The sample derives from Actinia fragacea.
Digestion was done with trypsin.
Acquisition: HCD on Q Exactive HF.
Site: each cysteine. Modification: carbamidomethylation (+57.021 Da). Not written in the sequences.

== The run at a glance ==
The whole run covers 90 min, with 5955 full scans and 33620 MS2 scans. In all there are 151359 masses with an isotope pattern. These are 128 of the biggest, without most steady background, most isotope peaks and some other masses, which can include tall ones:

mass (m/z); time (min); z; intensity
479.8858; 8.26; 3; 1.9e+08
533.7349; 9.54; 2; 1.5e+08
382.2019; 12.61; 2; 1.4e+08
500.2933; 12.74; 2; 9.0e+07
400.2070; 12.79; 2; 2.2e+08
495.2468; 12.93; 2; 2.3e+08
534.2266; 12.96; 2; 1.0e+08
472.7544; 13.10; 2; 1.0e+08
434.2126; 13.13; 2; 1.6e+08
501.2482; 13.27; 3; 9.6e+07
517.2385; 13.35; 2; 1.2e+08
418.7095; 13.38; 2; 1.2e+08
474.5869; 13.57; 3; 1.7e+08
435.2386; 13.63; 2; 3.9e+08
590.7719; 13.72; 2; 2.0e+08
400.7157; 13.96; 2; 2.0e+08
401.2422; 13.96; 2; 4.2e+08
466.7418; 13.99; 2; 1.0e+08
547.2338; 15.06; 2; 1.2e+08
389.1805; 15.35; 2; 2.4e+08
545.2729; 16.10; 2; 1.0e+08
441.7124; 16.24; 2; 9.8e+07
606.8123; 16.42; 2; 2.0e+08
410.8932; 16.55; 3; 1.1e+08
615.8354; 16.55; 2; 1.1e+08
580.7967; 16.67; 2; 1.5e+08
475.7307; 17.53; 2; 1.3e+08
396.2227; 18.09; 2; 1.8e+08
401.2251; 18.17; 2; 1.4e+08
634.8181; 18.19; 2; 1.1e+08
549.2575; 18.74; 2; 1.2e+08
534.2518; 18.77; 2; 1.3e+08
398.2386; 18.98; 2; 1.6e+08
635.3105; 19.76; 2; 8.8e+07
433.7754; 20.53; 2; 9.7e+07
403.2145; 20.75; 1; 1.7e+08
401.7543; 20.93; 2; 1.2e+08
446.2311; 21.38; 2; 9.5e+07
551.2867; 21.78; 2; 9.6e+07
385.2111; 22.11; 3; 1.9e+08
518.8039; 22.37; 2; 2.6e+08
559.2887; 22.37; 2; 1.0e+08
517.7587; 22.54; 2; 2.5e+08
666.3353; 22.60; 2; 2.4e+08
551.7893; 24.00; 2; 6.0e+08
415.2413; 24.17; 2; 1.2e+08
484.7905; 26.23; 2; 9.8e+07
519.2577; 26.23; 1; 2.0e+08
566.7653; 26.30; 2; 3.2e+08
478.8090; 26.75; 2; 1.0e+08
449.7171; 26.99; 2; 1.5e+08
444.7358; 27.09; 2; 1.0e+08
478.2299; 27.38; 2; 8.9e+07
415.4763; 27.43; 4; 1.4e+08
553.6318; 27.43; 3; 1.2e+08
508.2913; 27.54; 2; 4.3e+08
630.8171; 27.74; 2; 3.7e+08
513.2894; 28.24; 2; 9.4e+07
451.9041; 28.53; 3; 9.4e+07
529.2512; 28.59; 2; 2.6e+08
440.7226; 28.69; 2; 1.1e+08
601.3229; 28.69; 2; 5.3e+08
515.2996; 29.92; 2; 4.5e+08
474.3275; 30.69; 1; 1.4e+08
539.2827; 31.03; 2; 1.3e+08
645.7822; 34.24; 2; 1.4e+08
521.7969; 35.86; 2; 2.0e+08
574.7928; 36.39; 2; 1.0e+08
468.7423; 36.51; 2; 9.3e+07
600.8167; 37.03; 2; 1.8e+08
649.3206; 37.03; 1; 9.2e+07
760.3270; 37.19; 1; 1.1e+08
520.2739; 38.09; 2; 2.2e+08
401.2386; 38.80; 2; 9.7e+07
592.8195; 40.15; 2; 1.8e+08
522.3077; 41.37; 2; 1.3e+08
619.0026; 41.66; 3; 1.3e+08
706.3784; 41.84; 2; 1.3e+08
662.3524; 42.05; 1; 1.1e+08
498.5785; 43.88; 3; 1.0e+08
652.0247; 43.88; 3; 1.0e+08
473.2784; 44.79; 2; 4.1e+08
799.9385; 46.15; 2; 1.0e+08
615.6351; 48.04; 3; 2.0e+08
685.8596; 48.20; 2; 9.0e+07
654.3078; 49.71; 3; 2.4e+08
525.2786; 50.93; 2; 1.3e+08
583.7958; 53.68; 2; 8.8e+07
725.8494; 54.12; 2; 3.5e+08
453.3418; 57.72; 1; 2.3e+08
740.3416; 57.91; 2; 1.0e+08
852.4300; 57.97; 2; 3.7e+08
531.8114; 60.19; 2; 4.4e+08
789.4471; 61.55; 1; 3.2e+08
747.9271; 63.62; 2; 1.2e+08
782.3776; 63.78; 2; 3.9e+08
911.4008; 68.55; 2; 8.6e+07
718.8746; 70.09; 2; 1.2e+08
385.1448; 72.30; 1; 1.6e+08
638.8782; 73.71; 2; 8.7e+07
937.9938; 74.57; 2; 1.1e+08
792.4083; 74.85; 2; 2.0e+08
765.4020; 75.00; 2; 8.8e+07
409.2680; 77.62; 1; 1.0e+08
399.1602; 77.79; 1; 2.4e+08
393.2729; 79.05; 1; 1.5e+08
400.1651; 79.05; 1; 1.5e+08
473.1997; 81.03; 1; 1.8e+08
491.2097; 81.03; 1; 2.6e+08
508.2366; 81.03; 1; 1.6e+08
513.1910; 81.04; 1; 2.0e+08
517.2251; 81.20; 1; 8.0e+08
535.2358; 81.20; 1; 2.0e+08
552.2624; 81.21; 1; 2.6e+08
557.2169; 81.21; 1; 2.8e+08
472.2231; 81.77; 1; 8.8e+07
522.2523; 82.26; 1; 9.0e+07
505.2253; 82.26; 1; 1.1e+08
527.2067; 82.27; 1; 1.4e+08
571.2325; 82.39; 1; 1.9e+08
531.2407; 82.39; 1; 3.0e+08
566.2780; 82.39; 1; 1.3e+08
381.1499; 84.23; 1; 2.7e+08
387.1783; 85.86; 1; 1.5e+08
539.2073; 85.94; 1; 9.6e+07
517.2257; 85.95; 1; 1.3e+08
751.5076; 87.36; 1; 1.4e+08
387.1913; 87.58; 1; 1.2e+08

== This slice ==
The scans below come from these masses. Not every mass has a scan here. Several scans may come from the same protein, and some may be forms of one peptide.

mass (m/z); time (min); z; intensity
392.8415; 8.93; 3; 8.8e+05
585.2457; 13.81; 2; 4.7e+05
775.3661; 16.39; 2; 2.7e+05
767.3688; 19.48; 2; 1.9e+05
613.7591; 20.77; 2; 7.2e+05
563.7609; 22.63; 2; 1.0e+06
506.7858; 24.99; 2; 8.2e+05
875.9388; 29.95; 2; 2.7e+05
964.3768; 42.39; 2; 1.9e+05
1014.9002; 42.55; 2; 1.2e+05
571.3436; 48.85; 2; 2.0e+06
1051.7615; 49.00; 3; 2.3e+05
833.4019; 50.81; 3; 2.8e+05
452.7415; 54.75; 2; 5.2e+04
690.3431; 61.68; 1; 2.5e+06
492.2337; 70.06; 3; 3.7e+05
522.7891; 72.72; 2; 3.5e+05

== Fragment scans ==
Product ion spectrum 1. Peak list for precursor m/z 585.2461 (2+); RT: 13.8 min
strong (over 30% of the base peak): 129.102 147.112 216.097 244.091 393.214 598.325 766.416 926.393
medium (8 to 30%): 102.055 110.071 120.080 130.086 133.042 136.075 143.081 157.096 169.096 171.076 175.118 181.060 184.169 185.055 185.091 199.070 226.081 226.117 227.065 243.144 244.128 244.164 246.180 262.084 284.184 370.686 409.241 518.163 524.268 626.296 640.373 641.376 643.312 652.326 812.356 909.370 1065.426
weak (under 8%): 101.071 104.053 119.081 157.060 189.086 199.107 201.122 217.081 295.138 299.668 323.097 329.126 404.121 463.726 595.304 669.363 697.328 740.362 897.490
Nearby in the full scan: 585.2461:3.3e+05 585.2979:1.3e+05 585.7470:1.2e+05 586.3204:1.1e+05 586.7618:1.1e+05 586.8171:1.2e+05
Call: NENCGADYVK
Chance of being right: 99%
Protein: Phosphoacetylglucosamine mutase (LOC116291593, A0A6P8HDY1, Actinia tenebrosa)
Labelled peaks: 102.06 imm E | 129.10 y1-H2O | 130.09 y1-NH3 | 133.04 imm C(cam) | 136.08 imm Y | 147.11 y1 | 216.10 a2 | 226.08 b2-H2O | 227.07 b2-NH3 | 244.09 b2 | 246.18 y2 | 404.12 internal-ENC | 409.24 y3 | 518.16 b4 | 524.27 y4 | 595.30 y5 | 652.33 y6 | 812.36 y7 | 909.37 y8-NH3 | 926.39 y8

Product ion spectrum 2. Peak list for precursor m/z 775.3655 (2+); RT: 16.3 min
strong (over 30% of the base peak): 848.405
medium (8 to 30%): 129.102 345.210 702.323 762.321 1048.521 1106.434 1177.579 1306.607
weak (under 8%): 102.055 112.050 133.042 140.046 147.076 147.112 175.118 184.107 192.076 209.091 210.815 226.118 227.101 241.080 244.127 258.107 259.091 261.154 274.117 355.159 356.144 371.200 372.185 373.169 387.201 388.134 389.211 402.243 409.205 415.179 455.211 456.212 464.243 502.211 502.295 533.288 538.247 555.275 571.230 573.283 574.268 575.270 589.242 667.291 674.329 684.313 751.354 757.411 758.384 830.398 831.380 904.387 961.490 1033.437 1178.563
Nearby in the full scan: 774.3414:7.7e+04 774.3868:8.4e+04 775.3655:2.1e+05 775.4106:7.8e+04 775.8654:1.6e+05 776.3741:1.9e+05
Call: DKEESIPATDTTSR
Chance of being right: 99%
Protein: Sister chromatid cohesion protein PDS5 homolog A-like isoform X1 (LOC116287800, A0A6P8H471, Actinia tenebrosa)
Labelled peaks: 102.06 imm E | 175.12 y1 | 226.12 b2-H2O | 227.10 b2-NH3 | 241.08 internal-EE-H2O | 244.13 b2 | 259.09 internal-EE | 355.16 b3-H2O | 356.14 b3-NH3 | 373.17 b3 | 464.24 y4 | 502.21 b4 | 571.23 b5-H2O | 589.24 b5 | 674.33 a6 | 684.31 b6-H2O | 702.32 b6 | 751.35 y7 | 830.40 y8-H2O | 831.38 y8-NH3 | 848.41 y8 | 961.49 y9 | 1048.52 y10 | 1306.61 y12

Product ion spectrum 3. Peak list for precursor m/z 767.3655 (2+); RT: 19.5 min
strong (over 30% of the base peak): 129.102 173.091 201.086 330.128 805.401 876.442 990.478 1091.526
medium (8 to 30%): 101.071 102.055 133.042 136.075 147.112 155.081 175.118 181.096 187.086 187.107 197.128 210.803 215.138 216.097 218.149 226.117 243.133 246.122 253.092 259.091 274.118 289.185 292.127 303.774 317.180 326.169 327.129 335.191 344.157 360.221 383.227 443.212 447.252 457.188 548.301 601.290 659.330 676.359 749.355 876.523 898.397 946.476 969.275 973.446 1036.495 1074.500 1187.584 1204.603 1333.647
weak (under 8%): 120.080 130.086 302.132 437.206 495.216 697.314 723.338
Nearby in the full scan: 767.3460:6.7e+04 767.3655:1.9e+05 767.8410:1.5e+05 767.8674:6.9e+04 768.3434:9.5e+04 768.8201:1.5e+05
Call: AEELTNAEQTSAAAK
Chance of being right: 90%
Protein: Sister chromatid cohesion protein PDS5 homolog A-like isoform X1 (LOC116287800, A0A6P8H471, Actinia tenebrosa)
Labelled peaks: 101.07 imm Q | 102.06 imm E | 129.10 y1-H2O | 130.09 y1-NH3 | 147.11 y1 | 173.09 a2 | 197.13 internal-LT-H2O | 201.09 b2 | 215.14 internal-LT | 216.10 internal-TN | 218.15 y2 | 243.13 internal-EL | 259.09 internal-EE | 289.19 y3 | 302.13 a3 | 330.13 b3 | 360.22 y4 | 443.21 b4 | 447.25 y5 | 548.30 y6 | 659.33 y7-NH3 | 676.36 y7 | 723.34 y14-NH3^2+ | 805.40 y8 | 876.44 y9 | 973.45 y10-NH3 | 990.48 y10 | 1074.50 y11-NH3 | 1091.53 y11 | 1187.58 y12-NH3 | 1204.60 y12 | 1333.65 y13

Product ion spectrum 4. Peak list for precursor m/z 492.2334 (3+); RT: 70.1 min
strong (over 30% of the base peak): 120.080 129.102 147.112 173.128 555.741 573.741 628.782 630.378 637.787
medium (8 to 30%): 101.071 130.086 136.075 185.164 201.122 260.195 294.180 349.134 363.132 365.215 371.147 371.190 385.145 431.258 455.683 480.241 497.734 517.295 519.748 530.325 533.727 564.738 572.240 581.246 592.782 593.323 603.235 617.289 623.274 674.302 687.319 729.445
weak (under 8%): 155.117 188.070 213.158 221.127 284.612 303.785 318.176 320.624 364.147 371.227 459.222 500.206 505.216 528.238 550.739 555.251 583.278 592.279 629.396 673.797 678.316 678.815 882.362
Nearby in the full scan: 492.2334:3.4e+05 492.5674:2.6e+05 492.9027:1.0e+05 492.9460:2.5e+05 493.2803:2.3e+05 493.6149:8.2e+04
Call: unidentified

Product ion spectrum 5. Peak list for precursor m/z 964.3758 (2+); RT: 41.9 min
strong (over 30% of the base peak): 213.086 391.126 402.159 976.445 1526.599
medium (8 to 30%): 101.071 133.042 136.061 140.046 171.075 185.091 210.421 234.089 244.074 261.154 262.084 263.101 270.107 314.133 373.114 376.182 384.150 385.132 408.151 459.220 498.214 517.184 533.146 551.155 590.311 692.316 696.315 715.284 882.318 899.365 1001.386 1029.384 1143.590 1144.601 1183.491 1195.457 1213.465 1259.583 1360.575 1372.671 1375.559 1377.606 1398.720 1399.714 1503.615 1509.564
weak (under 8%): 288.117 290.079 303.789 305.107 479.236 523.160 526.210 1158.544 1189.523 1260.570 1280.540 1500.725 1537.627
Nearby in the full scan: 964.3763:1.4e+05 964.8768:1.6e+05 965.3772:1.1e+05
Call: CTECPPHFPSPTDPDGN
Chance of being right: 99%
Protein: Uncharacterized protein LOC116291996 (LOC116291996, A0A6P8HGW9, Actinia tenebrosa)
Labelled peaks: 133.04 a1 | 185.09 internal-PS | 213.09 internal-DP | 234.09 a2 | 244.07 b2-H2O | 262.08 b2 | 270.11 internal-PDG | 290.08 internal-EC | 305.11 y3 | 314.13 internal-PTD | 373.11 b3-H2O | 384.15 y4-H2O | 385.13 y4-NH3 | 391.13 b3 | 402.16 y4 | 479.24 internal-PPHF | 498.21 internal-PSPTD | 517.18 y5 | 523.16 a4 | 526.21 internal-PTDPD | 533.15 b4-H2O | 551.16 b4 | 715.28 y7 | 882.32 b7 | 899.37 y9 | 1001.39 a8 | 1029.38 b8 | 1183.49 y11 | 1195.46 b10-H2O | 1213.47 b10 | 1280.54 y12 | 1360.58 y13-NH3 | 1377.61 y13 | 1526.60 b13 | 1537.63 y14

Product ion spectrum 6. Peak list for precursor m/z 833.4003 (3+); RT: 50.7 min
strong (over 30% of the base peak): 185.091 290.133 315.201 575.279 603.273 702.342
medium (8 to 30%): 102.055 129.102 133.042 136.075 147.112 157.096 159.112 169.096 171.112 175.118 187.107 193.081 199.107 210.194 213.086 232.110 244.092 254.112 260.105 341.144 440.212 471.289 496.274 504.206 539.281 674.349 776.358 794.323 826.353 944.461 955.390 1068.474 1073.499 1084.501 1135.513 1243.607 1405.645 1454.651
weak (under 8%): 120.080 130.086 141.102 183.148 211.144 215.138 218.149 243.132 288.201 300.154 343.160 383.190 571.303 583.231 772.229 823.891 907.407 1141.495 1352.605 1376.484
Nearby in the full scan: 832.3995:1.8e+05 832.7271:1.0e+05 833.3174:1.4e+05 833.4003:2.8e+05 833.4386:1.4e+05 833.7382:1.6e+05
Call: no reliable match

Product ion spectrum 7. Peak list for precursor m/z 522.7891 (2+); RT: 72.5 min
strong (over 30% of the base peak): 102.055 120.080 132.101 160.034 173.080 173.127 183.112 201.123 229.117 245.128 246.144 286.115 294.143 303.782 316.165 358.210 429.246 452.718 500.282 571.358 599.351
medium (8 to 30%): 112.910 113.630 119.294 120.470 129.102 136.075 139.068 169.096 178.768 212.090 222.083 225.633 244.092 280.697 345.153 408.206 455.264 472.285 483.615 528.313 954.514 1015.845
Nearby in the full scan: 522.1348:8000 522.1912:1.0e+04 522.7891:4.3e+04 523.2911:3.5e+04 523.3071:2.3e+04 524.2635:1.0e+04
Call: APFLAVAENL
Chance of being right: 99%
Protein: Uncharacterized protein LOC116291996 (LOC116291996, A0A6P8HGW9, Actinia tenebrosa)
Labelled peaks: 102.06 imm E | 120.08 imm F | 132.10 y1 | 169.10 b2 | 229.12 y2-NH3 | 246.14 y2 | 316.17 b3 | 358.21 internal-PFL | 429.25 b4 | 472.29 a5 | 500.28 b5 | 528.31 internal-PFLAV | 571.36 a6 | 599.35 b6

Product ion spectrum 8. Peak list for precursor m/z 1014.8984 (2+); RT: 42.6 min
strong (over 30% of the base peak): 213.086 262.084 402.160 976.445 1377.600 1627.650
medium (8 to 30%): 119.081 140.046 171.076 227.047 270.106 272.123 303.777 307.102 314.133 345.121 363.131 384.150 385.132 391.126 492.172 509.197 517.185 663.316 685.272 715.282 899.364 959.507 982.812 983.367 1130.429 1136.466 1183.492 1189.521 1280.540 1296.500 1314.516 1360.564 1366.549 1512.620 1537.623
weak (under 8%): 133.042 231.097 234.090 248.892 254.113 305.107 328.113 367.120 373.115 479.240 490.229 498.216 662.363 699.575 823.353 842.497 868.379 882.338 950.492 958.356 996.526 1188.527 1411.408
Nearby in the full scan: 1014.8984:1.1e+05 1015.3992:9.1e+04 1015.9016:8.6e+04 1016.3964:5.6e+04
Compared with scan 5, the neutral mass is about 101.05 Da heavier. The peaks in common include that scan's y4, y5, y7, y9, y11, y12, y13 and y14. Moved by the same mass: that scan's b2 to 363.13 (b3 here), b3 to 492.17 (b4 here), b7 to 983.37 (b8 here), b8 to 1130.43 (b9 here), b10 to 1314.52 (b11 here).
Call: TCTECPPHFPSPTDPDGN
Chance of being right: 99%
Protein: Uncharacterized protein LOC116291996 (LOC116291996, A0A6P8HGW9, Actinia tenebrosa)
Labelled peaks: 133.04 imm C(cam) | 213.09 internal-DP | 231.10 internal-TE | 234.09 a2 | 262.08 b2 | 270.11 internal-PDG | 305.11 y3 | 314.13 internal-PTD | 328.11 internal-DPD | 345.12 b3-H2O | 363.13 b3 | 373.12 internal-CTE-H2O | 384.15 y4-H2O | 385.13 y4-NH3 | 391.13 internal-CTE | 402.16 y4 | 479.24 internal-PPHF | 492.17 b4 | 498.22 internal-PSPTD | 517.19 y5 | 663.32 internal-PPHFPS | 715.28 y7 | 882.34 y9-NH3 | 899.36 y9 | 983.37 b8 | 1130.43 b9 | 1183.49 y11 | 1280.54 y12 | 1296.50 b11-H2O | 1314.52 b11 | 1360.56 y13-NH3 | 1377.60 y13 | 1512.62 b13 | 1537.62 y14 | 1627.65 b14

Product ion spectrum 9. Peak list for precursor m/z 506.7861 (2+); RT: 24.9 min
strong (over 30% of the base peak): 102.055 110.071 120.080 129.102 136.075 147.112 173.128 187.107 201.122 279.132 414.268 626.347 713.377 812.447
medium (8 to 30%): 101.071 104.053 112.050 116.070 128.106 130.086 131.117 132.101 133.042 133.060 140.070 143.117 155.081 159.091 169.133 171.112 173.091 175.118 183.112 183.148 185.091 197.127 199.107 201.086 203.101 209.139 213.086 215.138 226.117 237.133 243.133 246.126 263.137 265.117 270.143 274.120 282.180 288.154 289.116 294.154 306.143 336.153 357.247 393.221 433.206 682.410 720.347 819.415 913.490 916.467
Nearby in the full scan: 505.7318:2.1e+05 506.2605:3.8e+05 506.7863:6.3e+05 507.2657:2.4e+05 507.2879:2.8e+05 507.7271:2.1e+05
Call: VTVSPDGPIK
Chance of being right: 99%
Protein: Rac GTPase-activating protein 1-like isoform X1 (LOC116288600, A0A6P8H7I9, Actinia tenebrosa)
Labelled peaks: 129.10 y1-H2O | 130.09 y1-NH3 | 147.11 y1 | 173.13 a2 | 183.11 b2-H2O | 201.12 b2 | 270.14 internal-TVS-H2O | 282.18 b3-H2O | 288.15 internal-TVS | 357.25 y3 | 414.27 y4 | 626.35 y6 | 713.38 y7 | 812.45 y8 | 913.49 y9

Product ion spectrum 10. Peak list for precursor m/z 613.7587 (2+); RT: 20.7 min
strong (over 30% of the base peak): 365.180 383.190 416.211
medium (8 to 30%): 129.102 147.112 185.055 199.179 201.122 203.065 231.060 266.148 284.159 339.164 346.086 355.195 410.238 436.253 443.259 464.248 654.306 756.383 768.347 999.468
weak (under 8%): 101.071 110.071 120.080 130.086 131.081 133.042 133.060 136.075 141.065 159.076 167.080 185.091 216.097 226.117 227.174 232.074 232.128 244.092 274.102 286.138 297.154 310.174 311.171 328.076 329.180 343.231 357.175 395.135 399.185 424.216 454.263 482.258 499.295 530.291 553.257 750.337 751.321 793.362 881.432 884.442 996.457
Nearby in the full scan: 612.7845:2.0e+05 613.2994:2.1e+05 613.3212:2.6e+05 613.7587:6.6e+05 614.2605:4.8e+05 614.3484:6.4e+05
Call: DDDINTENYK
Chance of being right: 99%
Protein: Uncharacterized protein LOC116291996 (LOC116291996, A0A6P8HGW9, Actinia tenebrosa)
Labelled peaks: 129.10 y1-H2O | 130.09 y1-NH3 | 136.08 imm Y | 147.11 y1 | 203.07 a2 | 231.06 b2 | 310.17 y2 | 311.17 internal-INT-H2O | 328.08 b3-H2O | 329.18 internal-INT | 346.09 b3 | 424.22 y3 | 553.26 y4 | 654.31 y5 | 750.34 y6-H2O | 751.32 y6-NH3 | 768.35 y6 | 881.43 y7 | 996.46 y8

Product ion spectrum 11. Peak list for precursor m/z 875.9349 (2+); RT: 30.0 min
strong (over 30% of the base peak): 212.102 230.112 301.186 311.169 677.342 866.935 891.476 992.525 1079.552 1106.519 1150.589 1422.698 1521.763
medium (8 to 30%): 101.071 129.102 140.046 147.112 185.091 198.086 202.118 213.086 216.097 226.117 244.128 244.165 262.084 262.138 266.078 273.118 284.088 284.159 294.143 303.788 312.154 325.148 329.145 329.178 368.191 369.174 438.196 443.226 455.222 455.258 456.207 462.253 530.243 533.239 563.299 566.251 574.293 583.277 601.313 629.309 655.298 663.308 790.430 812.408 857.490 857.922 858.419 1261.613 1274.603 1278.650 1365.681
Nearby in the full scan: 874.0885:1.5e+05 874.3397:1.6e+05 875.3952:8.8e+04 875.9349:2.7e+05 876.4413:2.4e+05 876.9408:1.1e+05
Call: QTVGSQASTTINTSIDK
Chance of being right: 90%
Protein: MORN repeat-containing protein 1-like (LOC116291377, A0A6P8HF79, Actinia tenebrosa)
Labelled peaks: 101.07 a1 | 129.10 y1-H2O | 147.11 y1 | 198.09 internal-SQ-H2O | 202.12 a2 | 212.10 b2-H2O | 213.09 b2-NH3 | 216.10 internal-SQ | 230.11 b2 | 244.13 y2-H2O | 262.14 y2 | 273.12 internal-GSQ | 301.19 a3 | 311.17 b3-H2O | 312.15 b3-NH3 | 329.18 b3 | 368.19 b4-H2O | 369.17 b4-NH3 | 455.22 b5-H2O | 456.21 b5-NH3 | 462.25 y4 | 563.30 y5 | 583.28 b6-H2O | 655.30 b7-NH3 | 677.34 y6 | 790.43 y7 | 866.94 prec-H2O^2+ | 891.48 y8 | 992.53 y9 | 1079.55 y10 | 1150.59 y11 | 1261.61 y12-NH3 | 1278.65 y12 | 1365.68 y13 | 1422.70 y14 | 1521.76 y15

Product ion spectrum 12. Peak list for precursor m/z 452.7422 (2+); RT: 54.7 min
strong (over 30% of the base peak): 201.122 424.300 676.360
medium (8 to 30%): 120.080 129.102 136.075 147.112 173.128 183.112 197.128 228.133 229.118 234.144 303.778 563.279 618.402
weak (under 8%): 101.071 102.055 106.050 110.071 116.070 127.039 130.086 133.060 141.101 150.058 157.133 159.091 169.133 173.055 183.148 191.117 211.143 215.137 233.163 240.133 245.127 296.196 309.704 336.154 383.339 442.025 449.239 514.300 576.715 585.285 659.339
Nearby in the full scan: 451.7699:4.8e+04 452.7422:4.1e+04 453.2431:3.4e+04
Call: unassigned

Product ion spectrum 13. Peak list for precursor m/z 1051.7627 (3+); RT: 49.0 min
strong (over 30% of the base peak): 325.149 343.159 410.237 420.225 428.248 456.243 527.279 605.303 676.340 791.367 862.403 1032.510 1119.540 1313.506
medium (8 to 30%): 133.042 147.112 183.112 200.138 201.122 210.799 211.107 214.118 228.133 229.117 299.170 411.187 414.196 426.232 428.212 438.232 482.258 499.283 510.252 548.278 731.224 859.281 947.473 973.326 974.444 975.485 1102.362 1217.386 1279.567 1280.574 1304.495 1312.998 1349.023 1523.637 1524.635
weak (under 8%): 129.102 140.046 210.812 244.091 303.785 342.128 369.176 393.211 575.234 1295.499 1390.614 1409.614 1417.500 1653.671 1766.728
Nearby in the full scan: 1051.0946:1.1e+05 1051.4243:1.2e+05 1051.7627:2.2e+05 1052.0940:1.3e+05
Call: EVNIAPEDCN(+0.98)DQNEDECSGLADAGQCLK via the M+1 peak
Chance of being right: 40%
Runners-up: EVNIAPEDCNDQNEDECSGLADAGQCLK via the M+2 peak, probability 25%; EVNIAPEDCNDQN(+0.98)EDECSGLADAGQCLK via the M+1 peak, probability 15%; EVNIAPEDCNDQ(+0.98)NEDECSGLADAGQCLK via the M+1 peak, probability 10%
Protein: Keratinocyte proline-rich protein-like isoform X1 (LOC116291104, A0A6P8HGJ1, Actinia tenebrosa) (or a close relative)
Labelled peaks, assuming the first: 129.10 y1-H2O | 133.04 imm C(cam) | 147.11 y1 | 200.14 internal-NI-CO | 201.12 a2 | 211.11 b2-H2O | 214.12 internal-VN | 228.13 internal-NI | 229.12 b2 | 244.09 internal-DQ | 299.17 internal-NIA | 325.15 b3-H2O | 342.13 internal-PED | 343.16 b3 | 420.23 y3 | 428.25 a4 | 438.23 b4-H2O | 456.24 b4 | 499.28 a5 | 510.25 b5-NH3 | 527.28 b5 | 548.28 y4 | 605.30 y5 | 676.34 y6 | 791.37 y7 | 862.40 y8 | 975.49 y9 | 1032.51 y10 | 1119.54 y11 | 1279.57 y12 | 1280.57 y12 isotope | 1304.50 y23-H2O^2+ | 1313.51 y23^2+ | 1349.02 y24^2+ | 1523.64 y14 | 1524.64 y14 isotope | 1766.73 y16

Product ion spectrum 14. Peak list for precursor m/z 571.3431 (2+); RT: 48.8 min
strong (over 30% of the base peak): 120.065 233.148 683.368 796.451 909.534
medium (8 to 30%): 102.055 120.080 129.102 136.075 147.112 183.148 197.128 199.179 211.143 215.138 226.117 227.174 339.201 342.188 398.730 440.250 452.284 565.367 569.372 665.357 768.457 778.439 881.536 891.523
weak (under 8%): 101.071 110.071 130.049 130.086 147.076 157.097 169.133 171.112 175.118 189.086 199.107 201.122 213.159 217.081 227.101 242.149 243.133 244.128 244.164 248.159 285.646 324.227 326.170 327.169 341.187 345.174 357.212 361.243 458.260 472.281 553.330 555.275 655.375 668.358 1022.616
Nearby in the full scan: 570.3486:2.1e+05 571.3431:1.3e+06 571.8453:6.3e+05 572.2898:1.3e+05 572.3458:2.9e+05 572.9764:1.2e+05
Call: KDTPQIIIIT
Chance of being right: 99%
Protein: Uncharacterized protein LOC116291996 (LOC116291996, A0A6P8HGW9, Actinia tenebrosa)
Labelled peaks: 101.07 imm Q | 102.06 y1-H2O | 120.07 y1 | 171.11 internal-TP-CO | 189.09 internal-DT-CO | 199.11 internal-TP | 199.18 internal-II-CO | 215.14 y2-H2O | 217.08 internal-DT | 226.12 b2-H2O | 227.10 b2-NH3 | 227.17 internal-II | 233.15 y2 | 242.15 internal-QI | 244.13 b2 | 285.65 b5^2+ | 339.20 internal-PQI | 342.19 b6^2+ | 345.17 b3 | 398.73 b7^2+ | 440.25 internal-TPQI | 452.28 internal-PQII | 565.37 internal-PQIII | 655.38 a6 | 665.36 b6-H2O | 683.37 b6 | 768.46 a7 | 778.44 b7-H2O | 796.45 b7 | 881.54 y8-NH3 | 891.52 b8-H2O | 909.53 b8 | 1022.62 b9

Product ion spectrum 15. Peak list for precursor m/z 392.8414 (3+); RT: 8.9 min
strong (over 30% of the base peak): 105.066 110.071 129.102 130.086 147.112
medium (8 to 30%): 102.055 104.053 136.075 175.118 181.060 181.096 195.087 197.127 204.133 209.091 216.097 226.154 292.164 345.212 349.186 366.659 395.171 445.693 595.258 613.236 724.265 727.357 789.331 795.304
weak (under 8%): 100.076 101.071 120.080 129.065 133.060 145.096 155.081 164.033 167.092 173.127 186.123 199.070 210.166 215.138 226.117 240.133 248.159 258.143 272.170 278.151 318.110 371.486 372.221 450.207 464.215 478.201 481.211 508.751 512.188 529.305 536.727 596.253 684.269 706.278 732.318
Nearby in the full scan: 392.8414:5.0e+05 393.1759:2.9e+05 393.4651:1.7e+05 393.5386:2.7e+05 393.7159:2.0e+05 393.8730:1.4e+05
Call: SQATGHMDAMK
Chance of being right: 99%
Protein: Uncharacterized protein LOC116291996 (LOC116291996, A0A6P8HGW9, Actinia tenebrosa)
Labelled peaks: 101.07 imm Q | 104.05 imm M | 110.07 imm H | 129.10 y1-H2O | 130.09 y1-NH3 | 147.11 y1 | 199.07 b2-NH3 | 216.10 b2 | 278.15 y2 | 318.11 internal-MDA | 349.19 y3 | 366.66 y6^2+ | 395.17 y7^2+ | 445.69 y8^2+ | 464.22 y4 | 481.21 y9^2+ | 536.73 y10-NH3^2+ | 595.26 y5 | 732.32 y6 | 789.33 y7

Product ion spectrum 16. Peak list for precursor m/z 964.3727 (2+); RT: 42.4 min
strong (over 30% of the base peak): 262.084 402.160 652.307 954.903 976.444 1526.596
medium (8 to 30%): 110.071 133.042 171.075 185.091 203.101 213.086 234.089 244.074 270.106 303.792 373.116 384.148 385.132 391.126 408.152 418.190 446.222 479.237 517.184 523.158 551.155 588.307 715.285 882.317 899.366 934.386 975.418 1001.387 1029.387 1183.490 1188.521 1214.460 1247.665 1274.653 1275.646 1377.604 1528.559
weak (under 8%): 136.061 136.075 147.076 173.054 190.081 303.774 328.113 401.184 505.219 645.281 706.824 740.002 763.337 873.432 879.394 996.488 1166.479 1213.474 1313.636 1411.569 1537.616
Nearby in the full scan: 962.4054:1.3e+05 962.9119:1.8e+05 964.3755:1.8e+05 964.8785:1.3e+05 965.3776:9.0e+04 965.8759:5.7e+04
Same precursor as scan 5. The peaks in common include scan 5's b13, y4, y5, y7, y9, y11, y13 and y14.
Call: CTECPPHFPSPTDPDGN
Chance of being right: 90%
Protein: Uncharacterized protein LOC116291996 (LOC116291996, A0A6P8HGW9, Actinia tenebrosa)
Labelled peaks: 110.07 imm H | 133.04 a1 | 173.05 y2-NH3 | 185.09 internal-PS | 190.08 y2 | 213.09 internal-DP | 234.09 a2 | 244.07 b2-H2O | 262.08 b2 | 270.11 internal-PDG | 328.11 internal-DPD | 373.12 b3-H2O | 384.15 y4-H2O | 385.13 y4-NH3 | 391.13 b3 | 402.16 y4 | 479.24 internal-PPHF | 517.18 y5 | 523.16 a4 | 551.16 b4 | 715.29 y7 | 882.32 b7 | 899.37 y9 | 1001.39 a8 | 1029.39 b8 | 1166.48 y11-NH3 | 1183.49 y11 | 1213.47 b10 | 1377.60 y13 | 1411.57 b12 | 1526.60 b13 | 1537.62 y14

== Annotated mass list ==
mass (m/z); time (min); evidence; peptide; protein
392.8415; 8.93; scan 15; SQATGHMDAMK; Uncharacterized protein LOC116291996 (A0A6P8HGW9)
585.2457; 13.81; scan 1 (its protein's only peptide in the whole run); NENCGADYVK; Phosphoacetylglucosamine mutase (A0A6P8HDY1) (rests on one peptide)
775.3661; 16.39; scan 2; DKEESIPATDTTSR; Sister chromatid cohesion protein PDS5 homolog A-like isoform X1 (A0A6P8H471)
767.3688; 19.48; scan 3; AEELTNAEQTSAAAK; Sister chromatid cohesion protein PDS5 homolog A-like isoform X1 (A0A6P8H471)
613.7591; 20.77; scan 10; DDDINTENYK; Uncharacterized protein LOC116291996 (A0A6P8HGW9)
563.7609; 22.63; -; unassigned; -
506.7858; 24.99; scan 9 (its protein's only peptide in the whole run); VTVSPDGPIK; Rac GTPase-activating protein 1-like isoform X1 (A0A6P8H7I9) (rests on one peptide)
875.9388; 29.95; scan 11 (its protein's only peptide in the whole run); QTVGSQASTTINTSIDK; MORN repeat-containing protein 1-like (A0A6P8HF79) (rests on one peptide)
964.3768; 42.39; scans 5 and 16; CTECPPHFPSPTDPDGN; Uncharacterized protein LOC116291996 (A0A6P8HGW9)
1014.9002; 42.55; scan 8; TCTECPPHFPSPTDPDGN; Uncharacterized protein LOC116291996 (A0A6P8HGW9)
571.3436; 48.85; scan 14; KDTPQIIIIT; Uncharacterized protein LOC116291996 (A0A6P8HGW9)
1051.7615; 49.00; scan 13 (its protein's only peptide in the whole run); EVNIAPEDCN(+0.98)DQNEDECSGLADAGQCLK via the M+1 peak (uncertain); Keratinocyte proline-rich protein-like isoform X1 (A0A6P8HGJ1) (or a close relative) (rests on one peptide)
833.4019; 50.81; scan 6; unassigned; -
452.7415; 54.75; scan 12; unassigned; -
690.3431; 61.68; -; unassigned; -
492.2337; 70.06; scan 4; unassigned; -
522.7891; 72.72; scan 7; APFLAVAENL; Uncharacterized protein LOC116291996 (A0A6P8HGW9)

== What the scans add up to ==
- Scans 2 and 3: 2 peptides of Sister chromatid cohesion protein PDS5 homolog A-like isoform X1 (LOC116287800, A0A6P8H471, Actinia tenebrosa). These scans cover residues 19-33 and 1265-1278 of its 1496 residues.
- Scans 5, 7, 8, 10, 14, 15 and 16: 6 peptides of Uncharacterized protein LOC116291996 (LOC116291996, A0A6P8HGW9, Actinia tenebrosa). These scans cover residues 55-64, 66-75, 167-176, 288-298 and 365-382 of its 382 residues.